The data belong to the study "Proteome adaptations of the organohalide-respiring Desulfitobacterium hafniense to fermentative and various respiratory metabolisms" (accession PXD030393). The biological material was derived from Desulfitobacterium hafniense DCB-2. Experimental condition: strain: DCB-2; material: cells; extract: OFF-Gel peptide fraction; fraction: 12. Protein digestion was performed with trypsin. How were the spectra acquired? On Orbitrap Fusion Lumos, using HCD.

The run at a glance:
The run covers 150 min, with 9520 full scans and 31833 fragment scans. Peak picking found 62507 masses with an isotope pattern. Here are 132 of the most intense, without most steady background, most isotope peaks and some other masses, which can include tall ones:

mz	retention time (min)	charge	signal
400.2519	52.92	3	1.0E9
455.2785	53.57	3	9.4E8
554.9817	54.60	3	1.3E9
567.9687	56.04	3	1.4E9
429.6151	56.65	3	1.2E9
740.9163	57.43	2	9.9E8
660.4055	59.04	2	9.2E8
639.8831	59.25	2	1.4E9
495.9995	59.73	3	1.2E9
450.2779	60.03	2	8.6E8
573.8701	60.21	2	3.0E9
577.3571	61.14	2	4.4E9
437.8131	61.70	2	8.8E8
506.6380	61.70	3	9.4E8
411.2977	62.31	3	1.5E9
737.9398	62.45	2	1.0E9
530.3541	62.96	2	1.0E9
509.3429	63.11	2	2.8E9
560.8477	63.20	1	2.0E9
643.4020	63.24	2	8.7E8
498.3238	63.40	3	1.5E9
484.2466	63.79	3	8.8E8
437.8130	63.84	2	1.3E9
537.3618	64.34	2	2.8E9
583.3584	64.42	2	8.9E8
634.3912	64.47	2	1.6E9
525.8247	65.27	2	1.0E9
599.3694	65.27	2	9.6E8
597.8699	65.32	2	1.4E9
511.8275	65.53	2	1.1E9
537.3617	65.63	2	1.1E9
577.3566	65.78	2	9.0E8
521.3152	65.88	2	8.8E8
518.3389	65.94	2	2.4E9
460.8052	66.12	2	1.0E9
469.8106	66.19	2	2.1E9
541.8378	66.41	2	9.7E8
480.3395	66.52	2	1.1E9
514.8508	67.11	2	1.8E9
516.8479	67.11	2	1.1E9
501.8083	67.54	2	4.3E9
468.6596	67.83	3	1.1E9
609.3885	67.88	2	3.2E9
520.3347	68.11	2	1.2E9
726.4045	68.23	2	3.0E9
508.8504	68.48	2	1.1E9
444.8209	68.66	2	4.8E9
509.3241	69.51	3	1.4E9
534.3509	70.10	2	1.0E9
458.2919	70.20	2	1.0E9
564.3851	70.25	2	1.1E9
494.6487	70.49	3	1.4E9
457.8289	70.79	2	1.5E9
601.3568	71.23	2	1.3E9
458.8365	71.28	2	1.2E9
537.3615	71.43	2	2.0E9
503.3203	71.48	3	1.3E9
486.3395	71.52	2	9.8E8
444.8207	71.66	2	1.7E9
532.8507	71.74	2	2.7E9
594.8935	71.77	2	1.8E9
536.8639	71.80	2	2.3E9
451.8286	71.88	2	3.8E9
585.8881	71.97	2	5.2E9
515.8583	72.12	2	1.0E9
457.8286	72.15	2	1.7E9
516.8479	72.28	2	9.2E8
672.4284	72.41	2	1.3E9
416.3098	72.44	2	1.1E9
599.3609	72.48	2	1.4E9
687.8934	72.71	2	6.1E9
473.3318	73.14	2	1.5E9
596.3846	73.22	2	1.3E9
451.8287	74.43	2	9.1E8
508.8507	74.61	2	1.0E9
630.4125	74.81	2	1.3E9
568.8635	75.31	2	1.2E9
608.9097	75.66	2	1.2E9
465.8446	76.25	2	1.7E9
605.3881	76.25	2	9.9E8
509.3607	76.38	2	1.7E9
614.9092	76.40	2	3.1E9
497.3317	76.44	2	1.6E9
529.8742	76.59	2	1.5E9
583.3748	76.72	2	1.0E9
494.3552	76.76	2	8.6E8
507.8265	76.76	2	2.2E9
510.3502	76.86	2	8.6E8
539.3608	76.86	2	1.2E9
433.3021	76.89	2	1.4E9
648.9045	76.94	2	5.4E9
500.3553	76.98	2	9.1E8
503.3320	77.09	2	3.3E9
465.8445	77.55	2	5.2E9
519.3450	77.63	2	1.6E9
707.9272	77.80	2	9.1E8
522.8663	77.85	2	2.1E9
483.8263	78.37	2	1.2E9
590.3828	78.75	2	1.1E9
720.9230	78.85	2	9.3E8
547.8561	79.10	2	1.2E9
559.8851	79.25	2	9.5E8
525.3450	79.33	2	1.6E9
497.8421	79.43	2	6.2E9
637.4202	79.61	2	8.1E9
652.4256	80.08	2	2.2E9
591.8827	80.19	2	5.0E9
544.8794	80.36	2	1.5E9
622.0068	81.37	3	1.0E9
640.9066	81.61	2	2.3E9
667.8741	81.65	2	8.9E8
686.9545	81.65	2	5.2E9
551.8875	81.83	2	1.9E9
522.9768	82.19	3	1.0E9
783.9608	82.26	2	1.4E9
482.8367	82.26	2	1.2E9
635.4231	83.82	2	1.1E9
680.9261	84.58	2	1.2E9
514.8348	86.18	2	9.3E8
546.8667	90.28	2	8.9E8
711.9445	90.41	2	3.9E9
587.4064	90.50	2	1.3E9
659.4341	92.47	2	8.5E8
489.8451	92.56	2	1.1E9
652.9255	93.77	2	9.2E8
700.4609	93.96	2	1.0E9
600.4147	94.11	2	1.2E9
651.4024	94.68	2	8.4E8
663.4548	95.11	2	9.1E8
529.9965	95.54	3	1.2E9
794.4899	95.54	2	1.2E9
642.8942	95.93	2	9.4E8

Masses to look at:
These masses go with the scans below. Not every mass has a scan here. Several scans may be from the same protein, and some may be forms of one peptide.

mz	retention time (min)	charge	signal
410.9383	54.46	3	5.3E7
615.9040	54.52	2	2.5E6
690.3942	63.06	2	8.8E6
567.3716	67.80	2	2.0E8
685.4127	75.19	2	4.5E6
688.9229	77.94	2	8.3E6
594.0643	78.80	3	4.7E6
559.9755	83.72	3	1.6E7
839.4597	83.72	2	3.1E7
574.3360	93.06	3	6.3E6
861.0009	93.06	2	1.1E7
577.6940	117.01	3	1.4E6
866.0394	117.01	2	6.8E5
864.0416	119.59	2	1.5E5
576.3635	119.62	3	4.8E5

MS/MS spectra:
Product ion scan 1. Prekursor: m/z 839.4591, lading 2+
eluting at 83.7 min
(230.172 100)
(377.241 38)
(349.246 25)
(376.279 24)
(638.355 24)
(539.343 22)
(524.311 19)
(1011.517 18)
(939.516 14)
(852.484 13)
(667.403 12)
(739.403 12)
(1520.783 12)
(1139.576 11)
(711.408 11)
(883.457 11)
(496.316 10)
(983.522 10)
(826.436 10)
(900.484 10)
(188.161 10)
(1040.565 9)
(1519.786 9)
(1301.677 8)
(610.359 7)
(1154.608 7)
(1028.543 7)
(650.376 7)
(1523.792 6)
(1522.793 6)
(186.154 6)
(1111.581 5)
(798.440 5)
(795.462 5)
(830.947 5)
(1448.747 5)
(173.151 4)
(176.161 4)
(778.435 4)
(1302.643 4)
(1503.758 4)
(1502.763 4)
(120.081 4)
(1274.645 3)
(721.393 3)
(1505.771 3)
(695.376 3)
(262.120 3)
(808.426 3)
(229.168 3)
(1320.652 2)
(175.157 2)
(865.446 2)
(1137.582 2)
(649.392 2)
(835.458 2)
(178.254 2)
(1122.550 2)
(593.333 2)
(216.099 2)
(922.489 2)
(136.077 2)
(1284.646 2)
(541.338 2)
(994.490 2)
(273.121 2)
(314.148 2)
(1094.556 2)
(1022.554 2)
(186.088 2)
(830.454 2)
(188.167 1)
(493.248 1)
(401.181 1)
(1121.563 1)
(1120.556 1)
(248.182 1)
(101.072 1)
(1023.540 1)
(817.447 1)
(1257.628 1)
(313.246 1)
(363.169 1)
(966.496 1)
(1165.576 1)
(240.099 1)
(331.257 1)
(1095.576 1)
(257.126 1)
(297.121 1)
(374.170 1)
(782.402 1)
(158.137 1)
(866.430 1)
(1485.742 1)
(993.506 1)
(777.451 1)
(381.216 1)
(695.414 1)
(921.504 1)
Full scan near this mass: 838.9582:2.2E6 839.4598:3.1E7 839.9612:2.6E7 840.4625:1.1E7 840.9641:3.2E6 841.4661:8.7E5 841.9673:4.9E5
Peptide: (+229.16)-FFNTSGQQYK(+229.16)
Posterior probability: 99%
Peaks accounted for: immonium Q (101.072); immonium F (120.081); immonium Y (136.077); int GQ (186.088); int NT (216.099); intact tag (230.172); int QQ (257.126); int FN (262.120); int SGQ (273.121); int GQQ (314.148); a1 (349.246); int FNT (363.169); int TSGQ (374.170); y1 (376.279); b1 (377.241); int SGQQ (401.181); a2 (496.316); b2 (524.311); y2 (539.343); a3 (610.359); b3 (638.355); y3-H2O (649.392); y3-NH3 (650.376); y3 (667.403); a4 (711.408); b4-H2O (721.393); b4 (739.403); y4-H2O (777.451); y4-NH3 (778.435); y4 (795.462); a5 (798.440); b5-H2O (808.426); b5 (826.436); prec-H2O^2 (830.454); prec-NH3^2 (830.947); y5-NH3 (835.458); y5 (852.484); b6-H2O (865.446); b6-NH3 (866.430); b6 (883.457); y6-H2O (921.504); y6-NH3 (922.489); y6 (939.516); a7 (983.522); b7-H2O (993.506); b7-NH3 (994.490); b7 (1011.517); y7-H2O (1022.554); y7-NH3 (1023.540); y7 (1040.565); a8 (1111.581); b8-H2O (1121.563); b8-NH3 (1122.550); y8-NH3 (1137.582); b8 (1139.576); y8 (1154.608); a9 (1274.645); y9 (1301.677); b9 (1302.643)

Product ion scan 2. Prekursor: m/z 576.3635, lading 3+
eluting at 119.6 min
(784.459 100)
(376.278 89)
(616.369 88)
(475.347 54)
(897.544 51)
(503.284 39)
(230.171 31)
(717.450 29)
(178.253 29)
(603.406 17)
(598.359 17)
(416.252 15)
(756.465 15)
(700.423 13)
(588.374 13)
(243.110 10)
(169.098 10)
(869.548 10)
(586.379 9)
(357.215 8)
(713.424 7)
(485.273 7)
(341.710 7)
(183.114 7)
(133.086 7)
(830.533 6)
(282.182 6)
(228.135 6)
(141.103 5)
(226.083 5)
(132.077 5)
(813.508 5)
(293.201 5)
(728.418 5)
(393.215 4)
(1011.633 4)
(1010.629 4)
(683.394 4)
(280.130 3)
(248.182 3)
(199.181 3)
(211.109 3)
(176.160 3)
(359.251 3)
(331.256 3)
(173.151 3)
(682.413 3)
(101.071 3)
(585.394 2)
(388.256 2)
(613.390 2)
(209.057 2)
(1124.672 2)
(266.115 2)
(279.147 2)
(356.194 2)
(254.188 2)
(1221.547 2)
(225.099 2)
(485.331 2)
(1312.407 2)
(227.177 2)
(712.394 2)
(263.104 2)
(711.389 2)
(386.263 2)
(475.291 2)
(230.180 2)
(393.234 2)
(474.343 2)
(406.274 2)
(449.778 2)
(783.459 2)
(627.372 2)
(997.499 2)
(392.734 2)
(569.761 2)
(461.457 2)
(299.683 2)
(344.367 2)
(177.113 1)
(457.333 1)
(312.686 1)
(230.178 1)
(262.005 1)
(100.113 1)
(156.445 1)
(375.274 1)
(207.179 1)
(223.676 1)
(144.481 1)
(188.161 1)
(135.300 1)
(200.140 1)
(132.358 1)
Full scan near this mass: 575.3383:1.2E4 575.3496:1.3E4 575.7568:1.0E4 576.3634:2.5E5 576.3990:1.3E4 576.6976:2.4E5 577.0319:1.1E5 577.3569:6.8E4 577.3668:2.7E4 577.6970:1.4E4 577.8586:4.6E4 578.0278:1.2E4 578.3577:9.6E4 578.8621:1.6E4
Peptide: (+229.16)-WSIPALLNQVK(+229.16)
Posterior probability: 99%
Peaks accounted for: immonium Q (101.071); int PA-CO (141.103); int PA (169.098); int LL-CO (199.181); int LN-CO (200.140); int LL (227.177); int LN (228.135); intact tag (230.171); int NQ (243.110); int IPA (282.182); int LNQ (356.194); y1-NH3 (359.251); y1 (376.278); a1 (388.256); b1 (416.252); y2-H2O (457.333); a2 (475.291); y2 (475.347); b2-H2O (485.273); b2 (503.284); y3-H2O (585.394); y3-NH3 (586.379); a3 (588.374); b3-H2O (598.359); y3 (603.406); b3 (616.369); y4-NH3 (700.423); b4 (713.424); y4 (717.450); a5 (756.465); b5 (784.459); y5-NH3 (813.508); y5 (830.533); a6 (869.548); b6 (897.544); b7 (1010.629); b7+i (1011.633); b8 (1124.672)

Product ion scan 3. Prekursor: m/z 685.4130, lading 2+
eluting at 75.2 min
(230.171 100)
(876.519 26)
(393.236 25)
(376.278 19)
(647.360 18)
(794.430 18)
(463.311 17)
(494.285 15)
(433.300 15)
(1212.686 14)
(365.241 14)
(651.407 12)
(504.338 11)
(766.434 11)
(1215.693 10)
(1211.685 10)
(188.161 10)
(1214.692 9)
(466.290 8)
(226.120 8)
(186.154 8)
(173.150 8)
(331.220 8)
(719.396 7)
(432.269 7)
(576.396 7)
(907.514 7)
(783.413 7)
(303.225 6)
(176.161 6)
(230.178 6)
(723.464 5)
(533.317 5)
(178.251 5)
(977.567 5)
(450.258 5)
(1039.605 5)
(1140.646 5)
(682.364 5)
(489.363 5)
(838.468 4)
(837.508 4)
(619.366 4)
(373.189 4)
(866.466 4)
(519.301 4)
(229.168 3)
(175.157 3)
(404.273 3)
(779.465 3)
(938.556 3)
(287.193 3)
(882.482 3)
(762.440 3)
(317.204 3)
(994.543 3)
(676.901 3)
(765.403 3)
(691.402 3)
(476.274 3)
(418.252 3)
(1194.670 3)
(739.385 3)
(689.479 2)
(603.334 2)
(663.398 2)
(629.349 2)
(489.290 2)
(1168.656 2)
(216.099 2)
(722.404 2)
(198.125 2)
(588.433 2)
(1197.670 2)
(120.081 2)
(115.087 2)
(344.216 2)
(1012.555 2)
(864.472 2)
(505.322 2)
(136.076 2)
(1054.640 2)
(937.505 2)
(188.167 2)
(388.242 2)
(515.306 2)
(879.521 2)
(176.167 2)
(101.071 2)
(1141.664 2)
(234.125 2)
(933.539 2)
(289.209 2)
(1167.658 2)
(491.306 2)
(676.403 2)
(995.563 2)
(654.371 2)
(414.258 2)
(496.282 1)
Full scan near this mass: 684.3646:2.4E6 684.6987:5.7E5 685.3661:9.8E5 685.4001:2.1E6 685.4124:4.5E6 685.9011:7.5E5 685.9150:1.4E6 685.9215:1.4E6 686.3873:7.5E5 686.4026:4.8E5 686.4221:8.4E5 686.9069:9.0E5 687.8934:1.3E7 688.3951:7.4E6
Peptide: (+229.16)-TTTNFISK(+229.16)
Posterior probability: 99%
Peaks accounted for: immonium F (120.081); intact tag (230.171); a1 (303.225); b1 (331.220); y1 (376.278); a2 (404.273); b2-H2O (414.258); b2 (432.269); y2 (463.311); a3 (505.322); b3-H2O (515.306); b3 (533.317); y3 (576.396); a4 (619.366); b4-H2O (629.349); b4 (647.360); prec-H2O^2 (676.403); prec-NH3^2 (676.901); y4 (723.464); a5 (766.434); b5 (794.430); y5 (837.508); a6 (879.521); b6 (907.514); y6 (938.556); b7 (994.543); y7 (1039.605)

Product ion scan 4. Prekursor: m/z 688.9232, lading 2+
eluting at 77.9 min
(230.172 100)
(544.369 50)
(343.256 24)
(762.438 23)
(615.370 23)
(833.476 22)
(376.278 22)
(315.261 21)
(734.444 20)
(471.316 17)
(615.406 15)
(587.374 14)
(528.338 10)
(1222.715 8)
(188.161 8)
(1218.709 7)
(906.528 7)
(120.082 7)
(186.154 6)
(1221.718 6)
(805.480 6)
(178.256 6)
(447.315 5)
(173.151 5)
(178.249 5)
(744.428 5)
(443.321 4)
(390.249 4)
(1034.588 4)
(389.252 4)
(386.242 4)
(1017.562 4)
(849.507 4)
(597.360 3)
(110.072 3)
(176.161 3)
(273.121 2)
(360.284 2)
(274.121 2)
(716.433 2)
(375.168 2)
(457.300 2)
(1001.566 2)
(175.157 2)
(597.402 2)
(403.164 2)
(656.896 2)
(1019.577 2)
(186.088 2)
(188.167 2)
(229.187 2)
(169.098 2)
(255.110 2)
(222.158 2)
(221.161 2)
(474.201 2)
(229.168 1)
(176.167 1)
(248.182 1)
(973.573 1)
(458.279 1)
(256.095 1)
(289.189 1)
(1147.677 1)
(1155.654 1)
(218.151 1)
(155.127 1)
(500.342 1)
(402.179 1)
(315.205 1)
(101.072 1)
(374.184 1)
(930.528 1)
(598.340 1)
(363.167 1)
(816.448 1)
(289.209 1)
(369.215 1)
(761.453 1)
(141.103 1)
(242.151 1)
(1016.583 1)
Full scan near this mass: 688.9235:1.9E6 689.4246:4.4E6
Peptide: (+229.16)-LQGSFAPAK(+229.16)
Posterior probability: 99%
Peaks accounted for: immonium Q (101.072); immonium F (120.082); int AP-CO (141.103); int AP (169.098); int QG (186.088); intact tag (230.172); int QGS-H2O (255.110); int QGS (273.121); a1 (315.261); b1 (343.256); int GSFA (363.167); y1 (376.278); a2 (443.321); y2 (447.315); b2 (471.316); a3 (500.342); b3 (528.338); y3 (544.369); a4 (587.374); b4-H2O (597.360); b4-NH3 (598.340); b4 (615.370); y4 (615.406); a5 (734.444); b5-H2O (744.428); b5 (762.438); a6 (805.480); b6-NH3 (816.448); b6 (833.476); y6 (849.507); y7 (906.528); b7 (930.528); a8 (973.573); b8 (1001.566); y8-H2O (1016.583); y8-NH3 (1017.562); y8 (1034.588)

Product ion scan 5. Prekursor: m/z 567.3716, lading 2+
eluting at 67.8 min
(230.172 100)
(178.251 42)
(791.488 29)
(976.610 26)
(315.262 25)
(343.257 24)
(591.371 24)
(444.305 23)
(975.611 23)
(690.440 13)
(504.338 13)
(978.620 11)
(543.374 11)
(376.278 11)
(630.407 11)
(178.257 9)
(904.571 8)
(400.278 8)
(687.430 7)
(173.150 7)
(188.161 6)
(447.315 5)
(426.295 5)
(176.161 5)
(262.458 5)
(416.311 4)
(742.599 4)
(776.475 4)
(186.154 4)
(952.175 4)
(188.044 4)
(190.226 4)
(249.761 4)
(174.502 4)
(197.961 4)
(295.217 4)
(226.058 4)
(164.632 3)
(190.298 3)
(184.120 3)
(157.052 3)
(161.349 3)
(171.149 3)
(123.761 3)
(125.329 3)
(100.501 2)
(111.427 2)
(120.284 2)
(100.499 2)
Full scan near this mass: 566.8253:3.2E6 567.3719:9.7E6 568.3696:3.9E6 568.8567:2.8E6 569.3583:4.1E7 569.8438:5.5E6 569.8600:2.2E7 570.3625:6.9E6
Peptide: (+229.16)-ITVSGAK(+229.16)
Posterior probability: 99%
Peaks accounted for: intact tag (230.172); a1 (315.262); b1 (343.257); y1 (376.278); a2 (416.311); b2-H2O (426.295); b2 (444.305); y2 (447.315); y3 (504.338); b3 (543.374); y4 (591.371); b4 (630.407); b5 (687.430); y5 (690.440); y6 (791.488)

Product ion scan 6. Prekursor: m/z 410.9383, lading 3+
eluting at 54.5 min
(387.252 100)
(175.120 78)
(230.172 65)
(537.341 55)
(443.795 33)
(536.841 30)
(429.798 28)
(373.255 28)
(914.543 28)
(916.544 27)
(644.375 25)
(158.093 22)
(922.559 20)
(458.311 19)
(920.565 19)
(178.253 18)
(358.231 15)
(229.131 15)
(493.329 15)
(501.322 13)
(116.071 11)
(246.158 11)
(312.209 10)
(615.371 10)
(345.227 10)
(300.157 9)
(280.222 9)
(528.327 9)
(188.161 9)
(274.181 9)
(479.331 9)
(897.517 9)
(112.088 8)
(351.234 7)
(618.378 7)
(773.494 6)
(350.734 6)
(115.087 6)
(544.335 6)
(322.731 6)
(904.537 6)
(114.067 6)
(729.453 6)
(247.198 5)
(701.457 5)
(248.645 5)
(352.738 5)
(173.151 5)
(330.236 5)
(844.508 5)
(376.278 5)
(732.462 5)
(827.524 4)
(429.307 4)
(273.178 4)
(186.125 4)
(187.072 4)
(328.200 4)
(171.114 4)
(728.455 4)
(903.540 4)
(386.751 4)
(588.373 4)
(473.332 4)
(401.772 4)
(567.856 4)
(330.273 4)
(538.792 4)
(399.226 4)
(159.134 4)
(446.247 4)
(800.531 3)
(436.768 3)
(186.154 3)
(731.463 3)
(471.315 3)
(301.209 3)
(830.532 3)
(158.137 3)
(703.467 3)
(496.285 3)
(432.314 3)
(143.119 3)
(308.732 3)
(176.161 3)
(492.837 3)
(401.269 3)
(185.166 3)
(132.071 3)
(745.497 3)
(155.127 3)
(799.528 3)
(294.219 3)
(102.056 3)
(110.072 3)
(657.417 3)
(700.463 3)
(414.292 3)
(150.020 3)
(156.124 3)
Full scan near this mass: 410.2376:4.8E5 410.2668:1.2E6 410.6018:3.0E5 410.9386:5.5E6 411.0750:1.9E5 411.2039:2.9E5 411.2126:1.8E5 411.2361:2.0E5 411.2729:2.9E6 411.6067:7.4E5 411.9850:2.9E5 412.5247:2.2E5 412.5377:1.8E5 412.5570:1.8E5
Peptide: (+229.16)-K(+229.16)GEIVAR
Posterior probability: 99%
Peaks accounted for: immonium E (102.056); immonium R-NH3 (112.088); y1-NH3 (158.093); y1 (175.120); y2-NH3 (229.131); intact tag (230.172); y2 (246.158); b1^2 (294.219); int GEI (300.157); b2^2 (322.731); y3-NH3 (328.200); y3 (345.227); b3^2 (387.252); int GEIV (399.226); b4^2 (443.795); y4 (458.311); b5^2 (493.329); y6 (644.375); a3 (745.497); b3 (773.494)

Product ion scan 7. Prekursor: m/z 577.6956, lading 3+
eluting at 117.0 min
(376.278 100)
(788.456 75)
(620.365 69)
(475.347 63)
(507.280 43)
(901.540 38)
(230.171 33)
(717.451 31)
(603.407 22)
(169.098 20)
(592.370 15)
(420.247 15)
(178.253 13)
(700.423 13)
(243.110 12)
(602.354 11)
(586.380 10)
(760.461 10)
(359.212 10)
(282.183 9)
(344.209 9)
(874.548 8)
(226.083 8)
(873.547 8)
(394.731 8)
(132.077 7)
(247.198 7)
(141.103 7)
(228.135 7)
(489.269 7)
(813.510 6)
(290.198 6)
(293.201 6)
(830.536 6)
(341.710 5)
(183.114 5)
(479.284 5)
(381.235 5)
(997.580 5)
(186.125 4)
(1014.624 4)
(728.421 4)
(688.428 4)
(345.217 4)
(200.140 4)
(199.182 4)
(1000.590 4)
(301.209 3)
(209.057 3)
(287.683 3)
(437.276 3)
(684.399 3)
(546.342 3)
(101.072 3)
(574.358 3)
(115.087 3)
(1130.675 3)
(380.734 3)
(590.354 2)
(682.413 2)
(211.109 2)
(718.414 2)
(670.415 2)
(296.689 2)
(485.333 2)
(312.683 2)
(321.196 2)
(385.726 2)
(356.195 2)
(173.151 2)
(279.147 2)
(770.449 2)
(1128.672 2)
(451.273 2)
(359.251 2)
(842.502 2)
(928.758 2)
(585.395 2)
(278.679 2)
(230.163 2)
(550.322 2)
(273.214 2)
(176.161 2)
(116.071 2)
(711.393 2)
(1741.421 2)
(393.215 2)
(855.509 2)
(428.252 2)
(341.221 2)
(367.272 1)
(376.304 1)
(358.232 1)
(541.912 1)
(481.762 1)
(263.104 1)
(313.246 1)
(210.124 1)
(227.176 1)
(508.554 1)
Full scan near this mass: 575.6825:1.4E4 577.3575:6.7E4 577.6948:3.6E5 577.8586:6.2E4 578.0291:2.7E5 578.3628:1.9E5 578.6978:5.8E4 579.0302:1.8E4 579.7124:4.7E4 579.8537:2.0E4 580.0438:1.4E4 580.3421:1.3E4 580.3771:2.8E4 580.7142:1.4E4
Against scan 2, the neutral mass is about 4.00 Da heavier. Shared peaks include that scan's y1, y2, y3, y4 and y5. Shifted by that mass: that scan's b1 to 420.247, b2 to 507.280, b3 to 620.365, b5 to 788.456, b6 to 901.540.
Peptide: (+229.16)-W(+3.99)SIPALLNQVK(+229.16)
Posterior probability: 90%
Peaks accounted for: immonium Q (101.072); int PA-CO (141.103); int PA (169.098); int LL-CO (199.182); int LN-CO (200.140); int LL (227.176); int LN (228.135); intact tag (230.171); int NQ (243.110); int IPA (282.183); int LLN (341.221); int LNQ (356.195); y1-NH3 (359.251); y1 (376.278); b1 (420.247); y2 (475.347); a2 (479.284); b2-H2O (489.269); b2 (507.280); y3-H2O (585.395); y3-NH3 (586.380); a3 (592.370); b3-H2O (602.354); y3 (603.407); b3 (620.365); y4-NH3 (700.423); y4 (717.451); a5 (760.461); b5-H2O (770.449); b5 (788.456); y5-NH3 (813.510); y5 (830.536); a6 (873.547); a6+i (874.548); b6 (901.540); b7 (1014.624); b8 (1128.672)

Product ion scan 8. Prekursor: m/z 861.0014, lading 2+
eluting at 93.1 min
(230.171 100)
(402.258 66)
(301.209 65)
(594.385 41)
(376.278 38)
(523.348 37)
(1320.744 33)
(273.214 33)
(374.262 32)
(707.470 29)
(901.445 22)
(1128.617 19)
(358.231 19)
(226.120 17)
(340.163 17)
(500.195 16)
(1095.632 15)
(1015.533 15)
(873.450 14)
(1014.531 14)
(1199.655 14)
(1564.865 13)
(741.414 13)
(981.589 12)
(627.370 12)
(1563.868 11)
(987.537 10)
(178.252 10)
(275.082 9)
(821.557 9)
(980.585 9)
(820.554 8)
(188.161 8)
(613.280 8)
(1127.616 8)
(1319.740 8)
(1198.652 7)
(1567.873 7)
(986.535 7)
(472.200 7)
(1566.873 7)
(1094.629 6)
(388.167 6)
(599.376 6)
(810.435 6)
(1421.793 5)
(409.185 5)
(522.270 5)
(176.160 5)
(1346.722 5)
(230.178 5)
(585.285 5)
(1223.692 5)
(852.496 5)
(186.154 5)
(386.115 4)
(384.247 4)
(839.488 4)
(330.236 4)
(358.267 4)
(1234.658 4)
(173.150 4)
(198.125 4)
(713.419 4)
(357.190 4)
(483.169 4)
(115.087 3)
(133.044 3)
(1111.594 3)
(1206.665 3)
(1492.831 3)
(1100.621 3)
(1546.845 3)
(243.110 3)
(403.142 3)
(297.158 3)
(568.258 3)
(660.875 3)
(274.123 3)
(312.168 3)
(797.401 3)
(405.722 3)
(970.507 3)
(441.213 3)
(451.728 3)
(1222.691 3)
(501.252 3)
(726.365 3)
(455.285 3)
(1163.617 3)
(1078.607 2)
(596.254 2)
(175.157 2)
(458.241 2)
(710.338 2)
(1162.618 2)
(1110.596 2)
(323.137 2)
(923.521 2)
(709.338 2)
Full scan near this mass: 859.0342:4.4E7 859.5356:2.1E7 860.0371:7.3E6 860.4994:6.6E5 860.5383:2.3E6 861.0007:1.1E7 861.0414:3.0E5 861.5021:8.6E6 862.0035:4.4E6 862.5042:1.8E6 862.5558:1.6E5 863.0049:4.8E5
Peptide: (+229.16)-ATPQNC(+57.02)ILAFK(+229.16)
Posterior probability: 99%
Peaks accounted for: immonium C(cam) (133.044); int PQ-CO (198.125); int PQ (226.120); intact tag (230.171); int QN (243.110); a1 (273.214); int C(+57.02)I (274.123); int NC(+57.02) (275.082); b1 (301.209); int PQN (340.163); y1-H2O (358.267); a2 (374.262); y1 (376.278); b2-H2O (384.247); int NC(+57.02)I (388.167); b2 (402.258); int QNC(+57.02) (403.142); int TPQN (441.213); int PQNC(+57.02) (500.195); int NC(+57.02)IL (501.252); y2 (523.348); y3 (594.385); a4 (599.376); int PQNC(+57.02)I (613.280); b4 (627.370); y4 (707.470); a5 (713.419); int PQNC(+57.02)IL (726.365); b5 (741.414); y5 (820.554); y5+i (821.557); a6 (873.450); b6 (901.445); y6 (980.585); a7 (986.535); b7 (1014.531); b7+i (1015.533); y7 (1094.629); b8-NH3 (1110.596); b8 (1127.616); b9 (1198.652); y8 (1222.691); y9 (1319.740)

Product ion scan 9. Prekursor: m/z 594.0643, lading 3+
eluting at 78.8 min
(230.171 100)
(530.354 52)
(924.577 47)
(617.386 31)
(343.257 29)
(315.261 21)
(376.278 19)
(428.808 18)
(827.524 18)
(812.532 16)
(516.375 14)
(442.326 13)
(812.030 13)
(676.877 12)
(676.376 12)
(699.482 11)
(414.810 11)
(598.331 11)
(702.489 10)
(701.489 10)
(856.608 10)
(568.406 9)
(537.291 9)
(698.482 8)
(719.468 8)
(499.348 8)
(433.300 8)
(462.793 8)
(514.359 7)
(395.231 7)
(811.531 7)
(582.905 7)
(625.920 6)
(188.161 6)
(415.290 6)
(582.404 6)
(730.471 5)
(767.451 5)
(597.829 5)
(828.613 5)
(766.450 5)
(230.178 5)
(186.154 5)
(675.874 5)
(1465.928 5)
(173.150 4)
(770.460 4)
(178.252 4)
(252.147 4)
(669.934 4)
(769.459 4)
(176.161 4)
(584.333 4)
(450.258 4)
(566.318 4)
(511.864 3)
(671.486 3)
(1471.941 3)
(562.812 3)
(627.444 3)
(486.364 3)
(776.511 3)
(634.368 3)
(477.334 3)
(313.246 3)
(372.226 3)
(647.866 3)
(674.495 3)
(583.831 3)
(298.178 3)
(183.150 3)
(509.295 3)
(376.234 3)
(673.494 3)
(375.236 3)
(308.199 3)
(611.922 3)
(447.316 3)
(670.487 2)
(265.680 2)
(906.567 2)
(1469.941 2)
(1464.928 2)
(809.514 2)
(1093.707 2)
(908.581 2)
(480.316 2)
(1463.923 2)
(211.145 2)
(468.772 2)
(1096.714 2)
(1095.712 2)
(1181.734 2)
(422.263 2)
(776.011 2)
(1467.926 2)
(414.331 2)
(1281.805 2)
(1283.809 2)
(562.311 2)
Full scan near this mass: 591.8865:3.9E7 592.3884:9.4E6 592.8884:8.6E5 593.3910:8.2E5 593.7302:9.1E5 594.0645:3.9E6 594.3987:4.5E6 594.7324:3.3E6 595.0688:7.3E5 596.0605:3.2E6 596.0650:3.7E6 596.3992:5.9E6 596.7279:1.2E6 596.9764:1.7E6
Peptide: (+229.16)-IVGK(+229.16)PPLSPGK(+229.16)
Posterior probability: 99%
Peaks accounted for: int PL-CO (183.150); int PL (211.145); intact tag (230.171); y3^2 (265.680); int PLS (298.178); int PPL (308.199); a1 (315.261); b1 (343.257); y1 (376.278); int PPLS (395.231); a2 (414.331); y2-H2O (415.290); b4^2 (428.808); y2 (433.300); b2 (442.326); y7^2 (462.793); b5^2 (477.334); b3 (499.348); int VGK(+229.16) (514.359); y3 (530.354); b7^2 (582.404); b7^2+i (582.905); y4 (617.386); b8^2 (625.920); y9^2 (669.934); y10^2 (719.468); y5 (730.471); y6-H2O (809.514); y6 (827.524); a4 (828.613); b4 (856.608); y7-H2O (906.567); y7 (924.577)

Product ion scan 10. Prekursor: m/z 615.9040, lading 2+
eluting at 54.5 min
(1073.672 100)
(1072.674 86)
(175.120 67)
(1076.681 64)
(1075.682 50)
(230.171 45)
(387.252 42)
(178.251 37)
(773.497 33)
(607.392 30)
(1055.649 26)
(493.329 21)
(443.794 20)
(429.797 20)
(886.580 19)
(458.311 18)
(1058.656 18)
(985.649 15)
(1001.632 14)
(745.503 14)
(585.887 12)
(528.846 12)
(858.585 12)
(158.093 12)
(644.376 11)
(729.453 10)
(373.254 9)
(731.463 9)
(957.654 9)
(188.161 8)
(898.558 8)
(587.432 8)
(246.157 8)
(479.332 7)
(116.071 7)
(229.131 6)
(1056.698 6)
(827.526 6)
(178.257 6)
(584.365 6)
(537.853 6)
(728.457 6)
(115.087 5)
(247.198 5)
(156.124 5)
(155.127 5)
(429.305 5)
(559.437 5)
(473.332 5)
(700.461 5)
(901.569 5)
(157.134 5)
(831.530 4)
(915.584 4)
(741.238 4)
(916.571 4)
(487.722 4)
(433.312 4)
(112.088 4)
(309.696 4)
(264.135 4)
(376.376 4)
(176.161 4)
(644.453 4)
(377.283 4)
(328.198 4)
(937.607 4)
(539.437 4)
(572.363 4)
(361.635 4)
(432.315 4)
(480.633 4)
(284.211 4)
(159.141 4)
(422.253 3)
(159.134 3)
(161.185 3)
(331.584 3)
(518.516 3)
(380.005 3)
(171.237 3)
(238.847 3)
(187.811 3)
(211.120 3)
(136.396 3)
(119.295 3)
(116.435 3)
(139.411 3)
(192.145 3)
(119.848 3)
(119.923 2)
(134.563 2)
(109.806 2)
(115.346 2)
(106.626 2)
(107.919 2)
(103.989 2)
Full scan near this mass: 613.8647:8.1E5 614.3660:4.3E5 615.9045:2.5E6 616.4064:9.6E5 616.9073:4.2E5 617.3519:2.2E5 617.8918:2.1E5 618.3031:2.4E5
Same neutral mass as scan 6, at another charge and at about the same time. The peaks in common include scan 6's b3, b4^2, b5^2, y1, y2, y4 and y6.
Peptide: (+229.16)-K(+229.16)GEIVAR
Posterior probability: 98%
Peaks accounted for: immonium R-NH3 (112.088); y1-NH3 (158.093); y1 (175.120); y2-NH3 (229.131); intact tag (230.171); y2 (246.157); y3-NH3 (328.198); b4^2 (443.794); y4 (458.311); b5^2 (493.329); b6^2 (528.846); a1 (559.437); b1 (587.432); prec-NH3^2 (607.392); y6 (644.376); b2 (644.453); a3 (745.503); b3 (773.497); a4 (858.585); b4 (886.580); a5 (957.654); b5 (985.649)

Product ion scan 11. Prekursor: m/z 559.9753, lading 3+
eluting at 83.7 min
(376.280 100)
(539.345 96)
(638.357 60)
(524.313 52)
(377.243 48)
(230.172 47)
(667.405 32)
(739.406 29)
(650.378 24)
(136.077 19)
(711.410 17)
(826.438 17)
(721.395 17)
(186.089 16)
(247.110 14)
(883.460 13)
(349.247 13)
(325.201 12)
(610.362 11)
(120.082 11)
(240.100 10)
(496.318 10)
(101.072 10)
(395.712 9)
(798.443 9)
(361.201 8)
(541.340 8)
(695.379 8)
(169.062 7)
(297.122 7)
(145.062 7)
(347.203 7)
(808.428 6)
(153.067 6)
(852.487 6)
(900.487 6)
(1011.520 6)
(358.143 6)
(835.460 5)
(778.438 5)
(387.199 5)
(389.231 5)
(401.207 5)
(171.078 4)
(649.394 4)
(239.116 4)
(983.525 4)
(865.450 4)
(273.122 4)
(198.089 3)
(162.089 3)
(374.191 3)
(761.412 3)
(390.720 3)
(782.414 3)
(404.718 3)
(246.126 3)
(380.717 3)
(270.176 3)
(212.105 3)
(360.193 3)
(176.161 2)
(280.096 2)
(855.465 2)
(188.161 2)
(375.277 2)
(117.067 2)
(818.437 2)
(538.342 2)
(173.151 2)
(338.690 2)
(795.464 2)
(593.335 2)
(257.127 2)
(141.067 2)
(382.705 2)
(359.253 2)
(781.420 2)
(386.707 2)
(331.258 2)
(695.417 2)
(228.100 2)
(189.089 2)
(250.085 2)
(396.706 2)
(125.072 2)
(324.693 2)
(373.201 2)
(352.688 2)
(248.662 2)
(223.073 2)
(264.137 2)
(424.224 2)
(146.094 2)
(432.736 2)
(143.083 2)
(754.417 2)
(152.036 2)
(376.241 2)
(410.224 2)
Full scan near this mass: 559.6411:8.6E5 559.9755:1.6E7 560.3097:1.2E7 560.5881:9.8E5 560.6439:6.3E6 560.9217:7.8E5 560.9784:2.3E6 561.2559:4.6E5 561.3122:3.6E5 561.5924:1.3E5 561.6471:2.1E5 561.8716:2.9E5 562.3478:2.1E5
The same neutral mass as scan 1, at another charge and at about the same time. Shared peaks include that scan's b5, b6, b7, y1, y2, y3, y4 and y5.
Peptide: (+229.16)-FFNTSGQQYK(+229.16)
Posterior probability: 99%
Peaks accounted for: immonium Q (101.072); int SG-CO (117.067); immonium F (120.082); immonium Y (136.077); int SG (145.062); int TS-H2O (171.078); int GQ (186.089); int TS (189.089); intact tag (230.172); int QQ (257.127); y2^2 (270.176); int SGQ (273.122); a1 (349.247); y1-NH3 (359.253); y1 (376.280); b1 (377.243); a2 (496.318); b2 (524.313); y2 (539.345); a3 (610.362); b3 (638.357); y3-H2O (649.394); y3-NH3 (650.378); y3 (667.405); a4 (711.410); b4-H2O (721.395); b4 (739.406); y4-NH3 (778.438); y4 (795.464); a5 (798.443); b5-H2O (808.428); b5 (826.438); y5-NH3 (835.460); y5 (852.487); a6 (855.465); b6-H2O (865.450); b6 (883.460); a7 (983.525); b7 (1011.520)

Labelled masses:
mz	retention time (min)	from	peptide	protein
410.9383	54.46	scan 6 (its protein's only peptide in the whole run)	(+229.16)-K(+229.16)GEIVAR	ispG (rests on one peptide)
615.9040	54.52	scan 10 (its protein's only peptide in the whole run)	(+229.16)-K(+229.16)GEIVAR	ispG (rests on one peptide)
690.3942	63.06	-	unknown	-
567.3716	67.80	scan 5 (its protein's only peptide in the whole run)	(+229.16)-ITVSGAK(+229.16)	murA (rests on one peptide)
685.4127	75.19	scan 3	(+229.16)-TTTNFISK(+229.16)	YdjG (B8G038)
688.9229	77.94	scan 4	(+229.16)-LQGSFAPAK(+229.16)	YdjG (B8G038)
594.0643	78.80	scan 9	(+229.16)-IVGK(+229.16)PPLSPGK(+229.16)	YdjG (B8G038)
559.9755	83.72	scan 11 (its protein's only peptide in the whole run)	(+229.16)-FFNTSGQQYK(+229.16)	Arsenate reductase and related (B8FST9) (rests on one peptide)
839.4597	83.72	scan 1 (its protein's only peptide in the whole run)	(+229.16)-FFNTSGQQYK(+229.16)	Arsenate reductase and related (B8FST9) (rests on one peptide)
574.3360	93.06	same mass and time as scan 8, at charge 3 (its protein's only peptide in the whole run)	(+229.16)-ATPQNC(+57.02)ILAFK(+229.16)	SHOCT domain-containing protein (B8FS47) (rests on one peptide)
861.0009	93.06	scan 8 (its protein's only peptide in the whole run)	(+229.16)-ATPQNC(+57.02)ILAFK(+229.16)	SHOCT domain-containing protein (B8FS47) (rests on one peptide)
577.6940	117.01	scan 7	(+229.16)-W(+3.99)SIPALLNQVK(+229.16)	Acetolactate synthase (B8FQU7)
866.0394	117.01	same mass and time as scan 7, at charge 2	(+229.16)-W(+3.99)SIPALLNQVK(+229.16)	Acetolactate synthase (B8FQU7)
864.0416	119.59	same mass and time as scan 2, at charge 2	(+229.16)-WSIPALLNQVK(+229.16)	Acetolactate synthase (B8FQU7)
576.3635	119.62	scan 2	(+229.16)-WSIPALLNQVK(+229.16)	Acetolactate synthase (B8FQU7)

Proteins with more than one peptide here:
- Scans 3, 4 and 9: 3 peptides of YdjG (Dhaf_3076, B8G038). These scans cover residues 98-106, 269-276 and 315-325 of its 353 residues.